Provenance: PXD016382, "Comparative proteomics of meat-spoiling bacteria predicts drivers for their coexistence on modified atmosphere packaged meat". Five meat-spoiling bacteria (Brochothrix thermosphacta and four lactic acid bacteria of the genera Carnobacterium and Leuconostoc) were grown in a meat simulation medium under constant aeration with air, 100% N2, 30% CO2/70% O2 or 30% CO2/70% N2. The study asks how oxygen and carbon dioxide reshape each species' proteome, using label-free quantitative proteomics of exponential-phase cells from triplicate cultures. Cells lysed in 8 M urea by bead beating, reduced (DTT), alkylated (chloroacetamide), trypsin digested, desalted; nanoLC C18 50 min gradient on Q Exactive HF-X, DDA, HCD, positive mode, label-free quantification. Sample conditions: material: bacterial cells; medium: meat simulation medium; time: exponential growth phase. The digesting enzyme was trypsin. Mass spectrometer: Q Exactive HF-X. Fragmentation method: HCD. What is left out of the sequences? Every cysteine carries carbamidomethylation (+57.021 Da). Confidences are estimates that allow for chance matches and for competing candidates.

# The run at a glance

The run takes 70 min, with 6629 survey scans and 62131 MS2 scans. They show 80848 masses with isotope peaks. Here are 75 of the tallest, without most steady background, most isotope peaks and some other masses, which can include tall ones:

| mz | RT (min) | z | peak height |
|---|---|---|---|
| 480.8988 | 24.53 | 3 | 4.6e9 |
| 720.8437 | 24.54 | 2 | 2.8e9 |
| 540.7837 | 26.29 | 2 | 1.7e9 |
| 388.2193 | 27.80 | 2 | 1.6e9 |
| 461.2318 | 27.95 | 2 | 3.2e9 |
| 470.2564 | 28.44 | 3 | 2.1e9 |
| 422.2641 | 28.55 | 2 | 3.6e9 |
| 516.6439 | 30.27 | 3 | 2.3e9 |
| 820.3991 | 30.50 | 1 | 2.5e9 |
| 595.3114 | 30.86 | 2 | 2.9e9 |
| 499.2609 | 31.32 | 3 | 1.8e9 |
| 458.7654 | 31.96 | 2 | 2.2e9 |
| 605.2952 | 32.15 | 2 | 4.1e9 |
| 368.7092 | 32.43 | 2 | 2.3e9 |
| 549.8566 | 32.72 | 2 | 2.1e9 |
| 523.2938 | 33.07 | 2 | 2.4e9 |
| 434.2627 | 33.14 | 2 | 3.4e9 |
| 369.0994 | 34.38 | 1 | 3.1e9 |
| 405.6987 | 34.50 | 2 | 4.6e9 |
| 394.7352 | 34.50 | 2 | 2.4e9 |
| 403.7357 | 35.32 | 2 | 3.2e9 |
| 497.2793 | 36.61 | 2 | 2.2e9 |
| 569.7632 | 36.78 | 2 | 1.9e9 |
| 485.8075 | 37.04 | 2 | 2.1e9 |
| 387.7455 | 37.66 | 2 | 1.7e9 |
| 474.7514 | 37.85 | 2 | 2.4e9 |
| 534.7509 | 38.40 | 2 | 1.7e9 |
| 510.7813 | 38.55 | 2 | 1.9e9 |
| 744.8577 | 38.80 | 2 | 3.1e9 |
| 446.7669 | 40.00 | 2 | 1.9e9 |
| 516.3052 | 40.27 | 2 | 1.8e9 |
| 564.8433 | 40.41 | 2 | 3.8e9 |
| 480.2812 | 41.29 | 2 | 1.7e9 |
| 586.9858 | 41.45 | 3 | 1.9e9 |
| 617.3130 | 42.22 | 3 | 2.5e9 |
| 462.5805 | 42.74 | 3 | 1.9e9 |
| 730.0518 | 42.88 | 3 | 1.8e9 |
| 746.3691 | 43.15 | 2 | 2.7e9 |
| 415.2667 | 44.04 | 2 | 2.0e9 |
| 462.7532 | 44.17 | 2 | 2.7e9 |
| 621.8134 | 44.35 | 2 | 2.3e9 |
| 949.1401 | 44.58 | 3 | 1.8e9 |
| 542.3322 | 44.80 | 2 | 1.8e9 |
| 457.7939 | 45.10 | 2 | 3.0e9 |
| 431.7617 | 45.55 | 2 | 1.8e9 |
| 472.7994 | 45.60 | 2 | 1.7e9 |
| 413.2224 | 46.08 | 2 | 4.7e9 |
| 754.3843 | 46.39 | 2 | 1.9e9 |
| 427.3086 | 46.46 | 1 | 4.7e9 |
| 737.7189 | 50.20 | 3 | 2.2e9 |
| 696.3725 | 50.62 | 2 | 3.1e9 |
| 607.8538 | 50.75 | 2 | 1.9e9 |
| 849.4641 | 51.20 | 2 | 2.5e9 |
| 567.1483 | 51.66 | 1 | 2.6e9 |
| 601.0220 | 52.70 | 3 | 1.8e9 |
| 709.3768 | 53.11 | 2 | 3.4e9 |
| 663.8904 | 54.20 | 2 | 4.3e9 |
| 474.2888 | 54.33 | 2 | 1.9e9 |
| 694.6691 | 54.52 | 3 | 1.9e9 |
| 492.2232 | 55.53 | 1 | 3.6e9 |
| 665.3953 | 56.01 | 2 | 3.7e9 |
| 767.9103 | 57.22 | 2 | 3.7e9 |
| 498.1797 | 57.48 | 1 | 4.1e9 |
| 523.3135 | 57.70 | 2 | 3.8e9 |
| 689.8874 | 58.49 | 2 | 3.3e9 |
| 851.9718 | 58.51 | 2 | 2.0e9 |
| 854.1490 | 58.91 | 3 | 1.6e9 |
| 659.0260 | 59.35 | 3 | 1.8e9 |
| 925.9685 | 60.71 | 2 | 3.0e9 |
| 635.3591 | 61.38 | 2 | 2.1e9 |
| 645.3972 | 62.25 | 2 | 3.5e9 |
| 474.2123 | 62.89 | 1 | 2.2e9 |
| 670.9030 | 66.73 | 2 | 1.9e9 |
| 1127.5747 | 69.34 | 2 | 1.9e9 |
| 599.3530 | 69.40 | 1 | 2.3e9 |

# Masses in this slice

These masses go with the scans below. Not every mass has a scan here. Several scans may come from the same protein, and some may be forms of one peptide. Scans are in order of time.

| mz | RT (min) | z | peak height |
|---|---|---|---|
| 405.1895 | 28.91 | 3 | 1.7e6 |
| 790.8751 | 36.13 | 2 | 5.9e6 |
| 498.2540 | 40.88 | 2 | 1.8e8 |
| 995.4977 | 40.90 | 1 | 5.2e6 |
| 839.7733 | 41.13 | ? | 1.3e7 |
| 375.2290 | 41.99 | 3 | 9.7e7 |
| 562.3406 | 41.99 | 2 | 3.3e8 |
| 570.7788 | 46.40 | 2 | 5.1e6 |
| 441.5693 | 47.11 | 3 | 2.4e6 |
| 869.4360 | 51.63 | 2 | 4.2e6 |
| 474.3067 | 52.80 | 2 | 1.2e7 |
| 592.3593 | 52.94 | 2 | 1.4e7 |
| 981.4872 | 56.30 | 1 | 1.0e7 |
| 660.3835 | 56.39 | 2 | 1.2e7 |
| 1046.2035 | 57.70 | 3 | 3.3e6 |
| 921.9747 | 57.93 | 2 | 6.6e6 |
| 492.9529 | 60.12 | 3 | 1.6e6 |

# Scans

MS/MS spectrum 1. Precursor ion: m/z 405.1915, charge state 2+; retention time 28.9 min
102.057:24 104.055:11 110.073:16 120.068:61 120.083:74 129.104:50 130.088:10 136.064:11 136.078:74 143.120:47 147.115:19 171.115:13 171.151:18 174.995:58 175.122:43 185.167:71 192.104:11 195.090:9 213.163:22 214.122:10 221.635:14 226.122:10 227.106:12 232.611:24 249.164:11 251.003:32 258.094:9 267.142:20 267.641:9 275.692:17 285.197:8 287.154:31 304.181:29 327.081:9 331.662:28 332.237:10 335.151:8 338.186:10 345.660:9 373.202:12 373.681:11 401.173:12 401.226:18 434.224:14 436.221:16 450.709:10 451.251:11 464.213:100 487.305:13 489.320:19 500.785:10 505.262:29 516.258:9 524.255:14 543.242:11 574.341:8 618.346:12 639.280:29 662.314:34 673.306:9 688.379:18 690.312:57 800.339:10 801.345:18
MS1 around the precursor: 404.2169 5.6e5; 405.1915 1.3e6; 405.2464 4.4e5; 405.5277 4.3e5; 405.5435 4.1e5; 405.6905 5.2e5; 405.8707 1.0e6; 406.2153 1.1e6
What each peak is: no ion series assigned
Ranking: no peptide assigned

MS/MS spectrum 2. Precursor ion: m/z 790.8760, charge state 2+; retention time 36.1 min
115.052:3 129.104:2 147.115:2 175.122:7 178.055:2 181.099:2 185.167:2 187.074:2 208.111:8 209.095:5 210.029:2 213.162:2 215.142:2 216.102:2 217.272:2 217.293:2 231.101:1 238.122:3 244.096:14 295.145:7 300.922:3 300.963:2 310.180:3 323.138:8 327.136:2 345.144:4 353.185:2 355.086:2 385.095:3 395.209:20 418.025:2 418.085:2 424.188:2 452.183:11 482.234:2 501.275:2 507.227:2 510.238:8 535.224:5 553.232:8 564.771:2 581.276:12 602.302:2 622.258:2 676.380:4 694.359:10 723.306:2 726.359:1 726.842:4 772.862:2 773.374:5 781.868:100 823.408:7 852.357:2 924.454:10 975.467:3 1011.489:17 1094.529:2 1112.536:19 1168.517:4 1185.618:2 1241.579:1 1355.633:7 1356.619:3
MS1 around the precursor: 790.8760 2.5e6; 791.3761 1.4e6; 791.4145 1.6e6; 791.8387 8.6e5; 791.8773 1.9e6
What each peak is:
- internal GG, 115.052
- y1, 175.122
- internal GE, 187.074
- b2-H2O, 208.111
- b2-NH3, 209.095
- internal ET, 231.101
- internal GGE, 244.096
- b4-NH3, 323.138
- internal GGET, 345.144
- y3, 395.209
- b5-NH3, 452.183
- y4, 510.238
- b6-NH3, 553.232
- y5, 581.276
- y6, 694.359
- y14(2+), 726.842
- precursor-H2O(2+), 781.868
- y7, 823.408
- y8, 924.454
- y9, 1011.489
- y10-H2O, 1094.529
- y10, 1112.536
- b12-H2O, 1168.517
- y11, 1241.579
- y13, 1355.633
Ranking:
1) QPGGETSTELADGYR [confident]

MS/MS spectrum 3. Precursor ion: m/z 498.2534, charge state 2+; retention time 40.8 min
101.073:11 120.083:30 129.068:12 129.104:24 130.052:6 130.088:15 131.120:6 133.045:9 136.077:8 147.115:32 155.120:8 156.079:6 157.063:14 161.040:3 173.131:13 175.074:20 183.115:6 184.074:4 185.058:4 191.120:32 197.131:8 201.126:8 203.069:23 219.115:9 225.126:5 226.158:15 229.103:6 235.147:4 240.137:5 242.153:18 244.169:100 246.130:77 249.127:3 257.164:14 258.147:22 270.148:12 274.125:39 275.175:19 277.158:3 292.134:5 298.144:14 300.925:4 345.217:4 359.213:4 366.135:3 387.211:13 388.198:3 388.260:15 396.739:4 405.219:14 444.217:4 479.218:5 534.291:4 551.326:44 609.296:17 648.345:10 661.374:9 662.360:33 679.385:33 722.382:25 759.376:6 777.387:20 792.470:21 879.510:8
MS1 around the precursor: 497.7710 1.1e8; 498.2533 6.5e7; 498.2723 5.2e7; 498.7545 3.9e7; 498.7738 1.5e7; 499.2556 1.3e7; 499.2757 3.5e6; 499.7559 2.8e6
What each peak is:
- y1-H2O, 129.104
- y1-NH3, 130.088
- a1, 133.045
- imm Y, 136.077
- y1, 147.115
- y2-H2O, 226.158
- y2, 244.169
- a2, 246.130
- b2, 274.125
- a3, 359.213
- internal SYD, 366.135
- b3, 387.211
- internal ISYD, 479.218
- y5, 609.296
- y6, 722.382
Ranking:
1) CLISYDPK [confident]

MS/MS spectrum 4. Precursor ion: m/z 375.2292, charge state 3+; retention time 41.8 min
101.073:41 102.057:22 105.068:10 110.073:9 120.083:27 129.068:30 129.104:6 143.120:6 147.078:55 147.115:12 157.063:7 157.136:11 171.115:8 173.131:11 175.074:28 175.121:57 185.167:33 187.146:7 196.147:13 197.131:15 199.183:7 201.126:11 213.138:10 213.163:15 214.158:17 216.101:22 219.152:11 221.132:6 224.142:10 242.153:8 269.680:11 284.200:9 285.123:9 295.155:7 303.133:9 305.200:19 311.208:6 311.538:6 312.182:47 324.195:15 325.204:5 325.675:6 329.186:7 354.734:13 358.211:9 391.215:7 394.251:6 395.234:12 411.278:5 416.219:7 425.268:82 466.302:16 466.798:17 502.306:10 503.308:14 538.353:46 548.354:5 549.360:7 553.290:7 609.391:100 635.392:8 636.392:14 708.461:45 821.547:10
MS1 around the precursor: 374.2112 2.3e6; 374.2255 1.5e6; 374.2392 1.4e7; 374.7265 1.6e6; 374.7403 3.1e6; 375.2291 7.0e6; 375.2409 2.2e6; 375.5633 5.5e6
What each peak is:
- imm Q, 101.073
- imm H, 110.073
- internal VA-CO, 143.120
- a2, 147.078
- b2-H2O, 157.063
- internal VA, 171.115
- b2, 175.074
- y1, 175.121
- internal LV-CO, 185.167
- y3(2+), 213.138
- internal LV, 213.163
- internal QL-CO, 214.158
- internal SQ, 216.101
- internal QL, 242.153
- y4(2+), 269.680
- internal LVA, 284.200
- b3-H2O, 285.123
- y2-NH3, 295.155
- b3, 303.133
- y5(2+), 305.200
- y2, 312.182
- internal SQL, 329.186
- y6(2+), 354.734
- y7(2+), 411.278
- b4, 416.219
- y3, 425.268
- y8-NH3(2+), 466.798
- y4, 538.353
- y5, 609.391
- y6, 708.461
- y7, 821.547
Ranking:
1) SSQLVAIIHR [confident]

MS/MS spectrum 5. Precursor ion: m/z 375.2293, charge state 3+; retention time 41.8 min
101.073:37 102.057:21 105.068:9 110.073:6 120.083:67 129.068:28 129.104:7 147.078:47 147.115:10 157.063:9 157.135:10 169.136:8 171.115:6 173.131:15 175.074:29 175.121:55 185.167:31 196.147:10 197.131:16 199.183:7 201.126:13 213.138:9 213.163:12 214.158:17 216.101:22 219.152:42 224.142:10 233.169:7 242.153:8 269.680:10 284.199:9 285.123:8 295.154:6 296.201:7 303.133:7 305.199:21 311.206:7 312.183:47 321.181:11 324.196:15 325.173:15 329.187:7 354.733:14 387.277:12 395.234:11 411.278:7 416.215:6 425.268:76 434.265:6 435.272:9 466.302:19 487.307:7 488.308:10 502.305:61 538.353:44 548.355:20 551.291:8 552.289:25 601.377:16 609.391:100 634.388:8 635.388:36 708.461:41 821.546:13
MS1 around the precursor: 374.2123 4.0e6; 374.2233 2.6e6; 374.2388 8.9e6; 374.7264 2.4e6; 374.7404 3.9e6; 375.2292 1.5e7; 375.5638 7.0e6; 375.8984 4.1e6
Same precursor as scan 4 and at about the same time. Recurring here: that scan's y4, y4(2+), y5, y5(2+), y6, y6(2+), y7 and y7(2+).
What each peak is:
- imm Q, 101.073
- imm H, 110.073
- a2, 147.078
- b2-H2O, 157.063
- internal VA, 171.115
- b2, 175.074
- y1, 175.121
- internal LV-CO, 185.167
- y3(2+), 213.138
- internal LV, 213.163
- internal QL-CO, 214.158
- internal SQ, 216.101
- internal QL, 242.153
- y4(2+), 269.680
- internal LVA, 284.199
- b3-H2O, 285.123
- y2-NH3, 295.154
- b3, 303.133
- y5(2+), 305.199
- y2, 312.183
- internal SQL, 329.187
- y6(2+), 354.733
- y7(2+), 411.278
- b4, 416.215
- y3, 425.268
- y4, 538.353
- y5, 609.391
- y6, 708.461
- y7, 821.546
Ranking:
1) SSQLVAIIHR [confident]

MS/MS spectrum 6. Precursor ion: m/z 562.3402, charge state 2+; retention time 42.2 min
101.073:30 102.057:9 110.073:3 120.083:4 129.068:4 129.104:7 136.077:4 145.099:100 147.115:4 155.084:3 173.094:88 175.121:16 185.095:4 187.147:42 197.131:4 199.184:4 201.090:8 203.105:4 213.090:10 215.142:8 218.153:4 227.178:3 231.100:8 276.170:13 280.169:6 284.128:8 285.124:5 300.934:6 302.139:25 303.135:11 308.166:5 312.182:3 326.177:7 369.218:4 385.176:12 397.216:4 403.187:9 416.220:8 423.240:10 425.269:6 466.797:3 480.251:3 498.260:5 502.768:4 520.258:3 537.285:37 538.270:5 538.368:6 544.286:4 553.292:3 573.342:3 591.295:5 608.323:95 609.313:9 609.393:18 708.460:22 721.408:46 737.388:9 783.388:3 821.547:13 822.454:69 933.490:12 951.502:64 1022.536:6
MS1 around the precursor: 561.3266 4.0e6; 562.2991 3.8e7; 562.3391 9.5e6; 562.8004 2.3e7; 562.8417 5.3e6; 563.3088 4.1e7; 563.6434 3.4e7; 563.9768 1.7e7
Same neutral mass as scan 4, in a different charge state and at about the same time. The peaks in common include that scan's b3, b4, y1, y2, y3, y5, y6 and y7.
What each peak is:
- imm Q, 101.073
- imm H, 110.073
- y1, 175.121
- b3-H2O, 285.124
- b3, 303.135
- y2, 312.182
- b4, 416.220
- y3, 425.269
- y8-NH3(2+), 466.797
- b5-NH3, 498.260
- y5, 609.393
- y6, 708.460
- y7, 821.547
Ranking:
1) SSQLVAIIHR [probable]
Looks chimeric with: TAETLANFTR/2 at m/z 562.30, with b2 173.094, y2 276.170, b3 302.139, b4 403.187, y3 423.240, y4 537.285, y5 608.323, y6 721.408, y7 822.454, y8 951.502, y9 1022.536

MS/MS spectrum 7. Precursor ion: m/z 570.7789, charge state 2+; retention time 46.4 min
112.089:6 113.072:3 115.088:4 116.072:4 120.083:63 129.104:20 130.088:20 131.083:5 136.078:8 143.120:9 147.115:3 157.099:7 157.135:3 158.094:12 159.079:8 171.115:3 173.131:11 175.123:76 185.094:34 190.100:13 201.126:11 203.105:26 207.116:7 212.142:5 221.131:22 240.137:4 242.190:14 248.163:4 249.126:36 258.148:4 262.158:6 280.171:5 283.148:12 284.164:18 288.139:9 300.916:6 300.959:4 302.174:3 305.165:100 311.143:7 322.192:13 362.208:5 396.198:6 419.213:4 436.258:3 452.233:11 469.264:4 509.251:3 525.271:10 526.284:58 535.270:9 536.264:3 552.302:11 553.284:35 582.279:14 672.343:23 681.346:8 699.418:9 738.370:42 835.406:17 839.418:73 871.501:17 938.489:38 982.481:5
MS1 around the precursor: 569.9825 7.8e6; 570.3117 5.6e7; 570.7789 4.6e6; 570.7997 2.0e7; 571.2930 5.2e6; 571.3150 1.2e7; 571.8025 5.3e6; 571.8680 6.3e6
What each peak is:
- imm F, 120.083
- y1-H2O, 129.104
- y1-NH3, 130.088
- a2, 131.083
- imm Y, 136.078
- y1, 147.115
- b2, 159.079
- y2, 248.163
- b3-H2O, 288.139
- y3, 362.208
- y4, 525.271
- y5, 672.343
- y6, 835.406
- y7, 982.481
Ranking:
1) ASFYFYNTK [confident]

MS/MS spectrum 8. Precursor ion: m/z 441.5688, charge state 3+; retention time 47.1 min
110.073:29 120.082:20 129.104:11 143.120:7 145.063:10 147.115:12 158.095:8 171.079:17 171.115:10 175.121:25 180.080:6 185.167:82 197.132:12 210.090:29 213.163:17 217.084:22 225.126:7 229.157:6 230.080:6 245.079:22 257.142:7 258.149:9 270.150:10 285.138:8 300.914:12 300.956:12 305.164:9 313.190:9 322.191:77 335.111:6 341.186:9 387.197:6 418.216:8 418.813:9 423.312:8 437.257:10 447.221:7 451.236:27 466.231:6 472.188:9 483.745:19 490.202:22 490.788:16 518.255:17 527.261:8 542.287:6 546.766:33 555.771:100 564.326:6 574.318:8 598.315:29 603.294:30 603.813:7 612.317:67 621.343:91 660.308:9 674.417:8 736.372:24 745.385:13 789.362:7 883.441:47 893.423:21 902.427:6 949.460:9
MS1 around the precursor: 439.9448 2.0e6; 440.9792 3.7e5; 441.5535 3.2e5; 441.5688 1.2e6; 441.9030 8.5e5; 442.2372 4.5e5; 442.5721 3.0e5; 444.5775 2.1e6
What each peak is:
- imm F, 120.082
- internal LG-CO, 143.120
- internal GS, 145.063
- y1-NH3, 158.095
- internal LG, 171.115
- y1, 175.121
- a2, 185.167
- b2, 213.163
- internal LGS, 258.149
- y2-NH3, 305.164
- y2, 322.191
- y3, 451.236
- y8(2+), 483.745
- y9-H2O(2+), 518.255
- y9(2+), 527.261
- y10-H2O(2+), 546.766
- y10(2+), 555.771
- y4, 564.326
- y11(2+), 612.317
- y5, 621.343
- y6, 736.372
- y8-NH3, 949.460
Ranking:
1) VLGSMVDGIEFR [likely]

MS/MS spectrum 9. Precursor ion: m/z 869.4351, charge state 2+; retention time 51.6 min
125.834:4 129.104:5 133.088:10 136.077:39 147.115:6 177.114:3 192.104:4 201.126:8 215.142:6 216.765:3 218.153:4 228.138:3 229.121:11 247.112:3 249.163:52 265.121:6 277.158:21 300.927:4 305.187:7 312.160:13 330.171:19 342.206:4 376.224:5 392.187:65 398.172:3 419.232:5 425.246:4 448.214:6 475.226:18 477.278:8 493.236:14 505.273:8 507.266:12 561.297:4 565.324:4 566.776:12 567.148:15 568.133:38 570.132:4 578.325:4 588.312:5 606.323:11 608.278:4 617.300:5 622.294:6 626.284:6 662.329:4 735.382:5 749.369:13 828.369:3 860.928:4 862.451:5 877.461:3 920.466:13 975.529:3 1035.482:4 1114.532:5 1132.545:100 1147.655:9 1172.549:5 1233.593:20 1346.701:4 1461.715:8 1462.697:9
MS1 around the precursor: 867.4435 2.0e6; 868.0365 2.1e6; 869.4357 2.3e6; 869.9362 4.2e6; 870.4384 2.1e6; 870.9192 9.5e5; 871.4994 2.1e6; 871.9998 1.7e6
What each peak is:
- y1-H2O, 129.104
- imm Y, 136.077
- y1, 147.115
- y2-NH3, 201.126
- internal LT, 215.142
- y2, 218.153
- internal ID, 229.121
- a2, 249.163
- b2, 277.158
- y3, 305.187
- internal DLT-H2O, 312.160
- internal DLT, 330.171
- internal IDL, 342.206
- y4, 376.224
- b3, 392.187
- internal PDGQ, 398.172
- a4, 477.278
- b4, 505.273
- y5, 507.266
- y11(2+), 566.776
- a5, 578.325
- b5-H2O, 588.312
- b5, 606.323
- y12(2+), 617.300
- y6, 622.294
- internal PDGQLD, 626.284
- y7, 735.382
- precursor-NH3(2+), 860.928
- y9, 920.466
- y10, 1035.482
- y11-H2O, 1114.532
- y11, 1132.545
- y12, 1233.593
- y14, 1461.715
Ranking:
1) YIDLTPDGQLDMASAK [confident]

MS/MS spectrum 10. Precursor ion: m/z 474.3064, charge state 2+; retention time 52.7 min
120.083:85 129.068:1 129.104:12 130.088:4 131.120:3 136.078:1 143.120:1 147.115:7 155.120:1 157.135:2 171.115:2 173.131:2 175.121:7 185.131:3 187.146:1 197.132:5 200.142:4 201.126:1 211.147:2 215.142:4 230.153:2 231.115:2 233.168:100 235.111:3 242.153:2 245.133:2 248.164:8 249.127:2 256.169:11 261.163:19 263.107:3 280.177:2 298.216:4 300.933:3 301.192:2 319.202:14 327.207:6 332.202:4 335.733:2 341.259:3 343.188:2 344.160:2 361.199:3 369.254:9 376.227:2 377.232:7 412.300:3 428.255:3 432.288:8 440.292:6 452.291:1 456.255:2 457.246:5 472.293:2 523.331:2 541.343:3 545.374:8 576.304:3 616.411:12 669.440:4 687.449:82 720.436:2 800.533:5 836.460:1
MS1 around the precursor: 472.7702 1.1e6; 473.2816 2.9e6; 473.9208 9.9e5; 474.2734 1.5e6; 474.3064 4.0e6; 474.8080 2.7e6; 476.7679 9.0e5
What each peak is:
- imm F, 120.083
- y1-H2O, 129.104
- y1-NH3, 130.088
- y1, 147.115
- internal IA-CO, 157.135
- internal IA, 185.131
- y2-H2O, 230.153
- a2, 233.168
- y2, 248.164
- internal IAA, 256.169
- b2, 261.163
- internal ALL, 298.216
- y3-H2O, 301.192
- y3, 319.202
- b3, 332.202
- internal IAAL, 369.254
- y4, 432.288
- y5, 545.374
- y6, 616.411
- y7-H2O, 669.440
- y7, 687.449
- y8, 800.533
Ranking:
1) FIAALLATK [confident]

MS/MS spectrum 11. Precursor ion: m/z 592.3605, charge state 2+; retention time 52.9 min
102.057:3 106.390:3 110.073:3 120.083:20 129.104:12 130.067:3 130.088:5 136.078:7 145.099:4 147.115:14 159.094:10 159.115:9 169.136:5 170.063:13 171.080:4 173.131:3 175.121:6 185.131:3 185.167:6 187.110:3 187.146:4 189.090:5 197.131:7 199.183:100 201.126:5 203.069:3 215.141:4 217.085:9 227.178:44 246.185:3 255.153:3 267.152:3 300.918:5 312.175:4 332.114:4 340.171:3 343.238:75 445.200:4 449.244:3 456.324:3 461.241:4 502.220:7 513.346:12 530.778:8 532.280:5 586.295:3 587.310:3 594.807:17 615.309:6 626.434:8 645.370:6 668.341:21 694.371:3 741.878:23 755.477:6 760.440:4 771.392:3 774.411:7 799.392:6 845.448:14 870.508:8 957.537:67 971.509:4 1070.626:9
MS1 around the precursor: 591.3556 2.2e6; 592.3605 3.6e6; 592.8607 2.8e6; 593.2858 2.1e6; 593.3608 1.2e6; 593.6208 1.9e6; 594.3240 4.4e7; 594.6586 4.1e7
What each peak is:
- imm E, 102.057
- y1-H2O, 129.104
- y1-NH3, 130.088
- y1, 147.115
- internal PV-CO, 169.136
- internal LS-CO, 173.131
- internal PV, 197.131
- a2, 199.183
- internal LS, 201.126
- internal SD, 203.069
- b2, 227.178
- y2, 246.185
- internal SDE, 332.114
- y3, 343.238
- internal LSDE, 445.200
- y4, 456.324
- y5, 513.346
- y6, 626.434
- y7, 755.477
- y8, 870.508
- y9, 957.537
- y10, 1070.626
Ranking:
1) LLSDELGIPVK [confident]

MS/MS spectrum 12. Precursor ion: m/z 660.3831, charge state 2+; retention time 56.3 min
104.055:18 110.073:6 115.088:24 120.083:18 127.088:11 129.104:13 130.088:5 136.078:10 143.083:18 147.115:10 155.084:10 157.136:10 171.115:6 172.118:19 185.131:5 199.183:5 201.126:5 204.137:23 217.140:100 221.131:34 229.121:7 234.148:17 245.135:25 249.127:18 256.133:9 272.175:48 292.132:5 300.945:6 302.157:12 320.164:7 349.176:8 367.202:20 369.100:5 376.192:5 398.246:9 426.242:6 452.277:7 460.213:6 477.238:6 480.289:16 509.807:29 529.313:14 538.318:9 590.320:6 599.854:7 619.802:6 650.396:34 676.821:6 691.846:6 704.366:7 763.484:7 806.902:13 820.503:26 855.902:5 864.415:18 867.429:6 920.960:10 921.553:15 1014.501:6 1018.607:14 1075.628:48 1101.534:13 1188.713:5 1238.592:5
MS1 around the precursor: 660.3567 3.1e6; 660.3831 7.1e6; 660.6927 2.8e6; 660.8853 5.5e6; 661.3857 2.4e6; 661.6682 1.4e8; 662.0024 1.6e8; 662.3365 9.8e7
What each peak is:
- imm M, 104.055
- internal GP-CO, 127.088
- y1-H2O, 129.104
- y1-NH3, 130.088
- imm Y, 136.078
- y1, 147.115
- internal GP, 155.084
- internal LG, 171.115
- y2, 204.137
- a2, 217.140
- b2, 245.135
- internal GPT, 256.133
- b3, 302.157
- y3, 367.202
- internal PTGIG, 426.242
- y9-H2O(2+), 452.277
- y4, 480.289
- y10(2+), 509.807
- y11-H2O(2+), 529.313
- y11(2+), 538.318
- y6, 650.396
- y7, 763.484
- y8, 820.503
- y9, 921.553
- y10, 1018.607
- y11, 1075.628
- y12, 1188.713
Ranking:
1) MLGPTGIGILYGK [confident]

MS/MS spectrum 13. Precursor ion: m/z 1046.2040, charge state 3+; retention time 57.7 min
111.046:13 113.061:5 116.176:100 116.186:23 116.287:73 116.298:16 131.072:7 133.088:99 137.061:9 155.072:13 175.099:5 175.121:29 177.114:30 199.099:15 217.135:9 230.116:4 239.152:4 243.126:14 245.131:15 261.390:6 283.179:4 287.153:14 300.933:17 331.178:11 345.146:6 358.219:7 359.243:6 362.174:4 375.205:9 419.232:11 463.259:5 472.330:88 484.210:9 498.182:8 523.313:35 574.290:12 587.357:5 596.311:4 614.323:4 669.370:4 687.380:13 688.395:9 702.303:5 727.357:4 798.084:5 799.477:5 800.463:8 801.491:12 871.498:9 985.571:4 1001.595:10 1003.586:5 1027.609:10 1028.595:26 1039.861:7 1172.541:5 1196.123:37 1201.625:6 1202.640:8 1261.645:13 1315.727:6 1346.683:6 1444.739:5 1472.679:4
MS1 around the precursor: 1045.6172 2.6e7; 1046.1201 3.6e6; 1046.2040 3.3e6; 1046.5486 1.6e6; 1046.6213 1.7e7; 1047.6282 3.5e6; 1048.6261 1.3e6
What each peak is:
- y1, 175.121
- b2, 230.116
- b3, 345.146
- b5-NH3, 484.210
- b6-H2O, 596.311
- b6, 614.323
- b7-H2O, 727.357
- precursor-H2O(3+), 1039.861
- y22(2+), 1196.123
- y23(2+), 1261.645
- y27-H2O(2+), 1444.739
Ranking:
1) QTDVGIMPPNAYVLGHEQEAADAILQAQR isolated at M+1 [probable]

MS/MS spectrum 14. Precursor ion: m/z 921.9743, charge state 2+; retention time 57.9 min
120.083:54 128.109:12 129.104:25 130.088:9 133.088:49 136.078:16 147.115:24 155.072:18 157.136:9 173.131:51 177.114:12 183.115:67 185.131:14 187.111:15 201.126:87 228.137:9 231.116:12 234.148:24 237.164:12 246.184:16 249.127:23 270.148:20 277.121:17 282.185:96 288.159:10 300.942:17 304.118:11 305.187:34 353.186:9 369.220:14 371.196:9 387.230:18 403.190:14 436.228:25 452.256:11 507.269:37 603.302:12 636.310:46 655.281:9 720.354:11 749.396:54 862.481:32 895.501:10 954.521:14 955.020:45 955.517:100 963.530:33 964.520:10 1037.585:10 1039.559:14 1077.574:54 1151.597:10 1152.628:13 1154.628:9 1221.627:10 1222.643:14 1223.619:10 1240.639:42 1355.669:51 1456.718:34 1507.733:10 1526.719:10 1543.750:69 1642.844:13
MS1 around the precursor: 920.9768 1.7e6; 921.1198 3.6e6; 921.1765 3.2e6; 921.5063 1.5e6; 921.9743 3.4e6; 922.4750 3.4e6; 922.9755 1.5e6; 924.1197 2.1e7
What each peak is:
- y1-H2O, 129.104
- y1-NH3, 130.088
- imm Y, 136.078
- y1, 147.115
- a2, 173.131
- b2-H2O, 183.115
- internal VS, 187.111
- b2, 201.126
- y2, 234.148
- b3-H2O, 282.185
- y3-NH3, 288.159
- internal STD, 304.118
- y3, 305.187
- b4-H2O, 369.220
- b4, 387.230
- internal VSTD, 403.190
- y4, 436.228
- y5, 507.269
- b6, 603.302
- y6, 636.310
- y13-NH3(2+), 720.354
- y7, 749.396
- y8, 862.481
- y9, 963.530
- y10, 1077.574
- y11-NH3, 1223.619
- y11, 1240.639
- y12, 1355.669
- y13, 1456.718
- y14-NH3, 1526.719
- y14, 1543.750
Ranking:
1) VTVSTDYNTIIEAMASK [confident]

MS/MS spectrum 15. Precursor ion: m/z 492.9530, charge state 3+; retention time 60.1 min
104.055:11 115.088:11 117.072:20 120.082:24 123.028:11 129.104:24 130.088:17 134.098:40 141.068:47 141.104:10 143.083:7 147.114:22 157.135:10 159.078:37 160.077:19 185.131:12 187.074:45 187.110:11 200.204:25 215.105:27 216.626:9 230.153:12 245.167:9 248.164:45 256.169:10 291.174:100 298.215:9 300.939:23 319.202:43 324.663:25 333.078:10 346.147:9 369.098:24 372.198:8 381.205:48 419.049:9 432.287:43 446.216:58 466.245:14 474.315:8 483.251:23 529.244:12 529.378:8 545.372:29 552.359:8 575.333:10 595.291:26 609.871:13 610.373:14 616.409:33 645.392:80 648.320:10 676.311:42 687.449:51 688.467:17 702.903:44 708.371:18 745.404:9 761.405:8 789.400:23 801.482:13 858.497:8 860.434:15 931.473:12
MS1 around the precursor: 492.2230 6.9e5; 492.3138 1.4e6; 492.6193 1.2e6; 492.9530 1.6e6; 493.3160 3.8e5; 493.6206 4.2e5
What each peak is:
- internal AA-CO, 115.088
- imm F, 120.082
- y1-H2O, 129.104
- y1-NH3, 130.088
- internal AA, 143.083
- y1, 147.114
- internal IA-CO, 157.135
- a2, 159.078
- internal IA, 185.131
- b2, 187.074
- y2-H2O, 230.153
- y2, 248.164
- internal IAA, 256.169
- internal ALL, 298.215
- y3, 319.202
- y4, 432.287
- b9(2+), 466.245
- b5, 529.244
- y5, 545.372
- y10(2+), 552.359
- y11(2+), 609.871
- y11(2+) M+1, 610.373
- y6, 616.409
- y12(2+), 645.392
- a6, 648.320
- b6, 676.311
- y7, 687.449
- y13(2+), 702.903
- a7, 761.405
- b7, 789.400
- b8, 860.434
- b9, 931.473
Ranking:
1) ADADRFIAALLATK isolated at M+1 [confident]

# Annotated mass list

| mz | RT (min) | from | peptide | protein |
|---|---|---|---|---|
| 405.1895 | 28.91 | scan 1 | unassigned | - |
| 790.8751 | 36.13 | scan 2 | QPGGETSTELADGYR | Phosphate/phosphite/phosphonate ABC transporter substrate-binding protein (A0AAW9JMC6) |
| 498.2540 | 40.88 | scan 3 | CLISYDPK | YkuJ family protein (A0AAW9JXX5) |
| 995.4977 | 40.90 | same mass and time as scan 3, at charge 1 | CLISYDPK | YkuJ family protein (A0AAW9JXX5) |
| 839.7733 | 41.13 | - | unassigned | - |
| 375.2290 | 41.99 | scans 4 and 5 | SSQLVAIIHR | YkuJ family protein (A0AAW9JXX5) |
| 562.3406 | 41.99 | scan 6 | SSQLVAIIHR | YkuJ family protein (A0AAW9JXX5) |
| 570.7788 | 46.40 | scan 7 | ASFYFYNTK | cysteine desulfurase (A0AAW9JTU6) |
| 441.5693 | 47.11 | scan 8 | VLGSMVDGIEFR (uncertain) | - |
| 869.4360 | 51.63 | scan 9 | YIDLTPDGQLDMASAK | cysteine desulfurase (A0AAW9JTU6) |
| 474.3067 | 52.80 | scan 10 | FIAALLATK | cysteine desulfurase (A0AAW9JTU6) |
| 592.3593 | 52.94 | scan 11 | LLSDELGIPVK | Phosphate/phosphite/phosphonate ABC transporter substrate-binding protein (A0AAW9JMC6) |
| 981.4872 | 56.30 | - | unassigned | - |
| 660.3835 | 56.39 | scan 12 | MLGPTGIGILYGK | cysteine desulfurase (A0AAW9JTU6) |
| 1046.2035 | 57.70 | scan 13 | QTDVGIMPPNAYVLGHEQEAADAILQAQR isolated at M+1 | Phosphate/phosphite/phosphonate ABC transporter substrate-binding protein (A0AAW9JMC6) |
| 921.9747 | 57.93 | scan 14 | VTVSTDYNTIIEAMASK | Phosphate/phosphite/phosphonate ABC transporter substrate-binding protein (A0AAW9JMC6) |
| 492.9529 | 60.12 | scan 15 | ADADRFIAALLATK isolated at M+1 | cysteine desulfurase (A0AAW9JTU6) |

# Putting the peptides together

- Scans 2, 11, 13 and 14: 4 peptides of Phosphate/phosphite/phosphonate ABC transporter substrate-binding protein (RAK27_02665, A0AAW9JMC6). These scans cover residues 64-120 and 125-139 of its 309 residues.
- Scans 3, 4, 5 and 6: 2 peptides of YkuJ family protein (RAK27_07410, A0AAW9JXX5). These scans cover residues 3-12 and 37-44 of its 77 residues.
- Scans 7, 9, 10, 12 and 15: 5 peptides of cysteine desulfurase (RAK27_00395, A0AAW9JTU6). These scans cover residues 142-157, 226-238 and 381-403 of its 411 residues.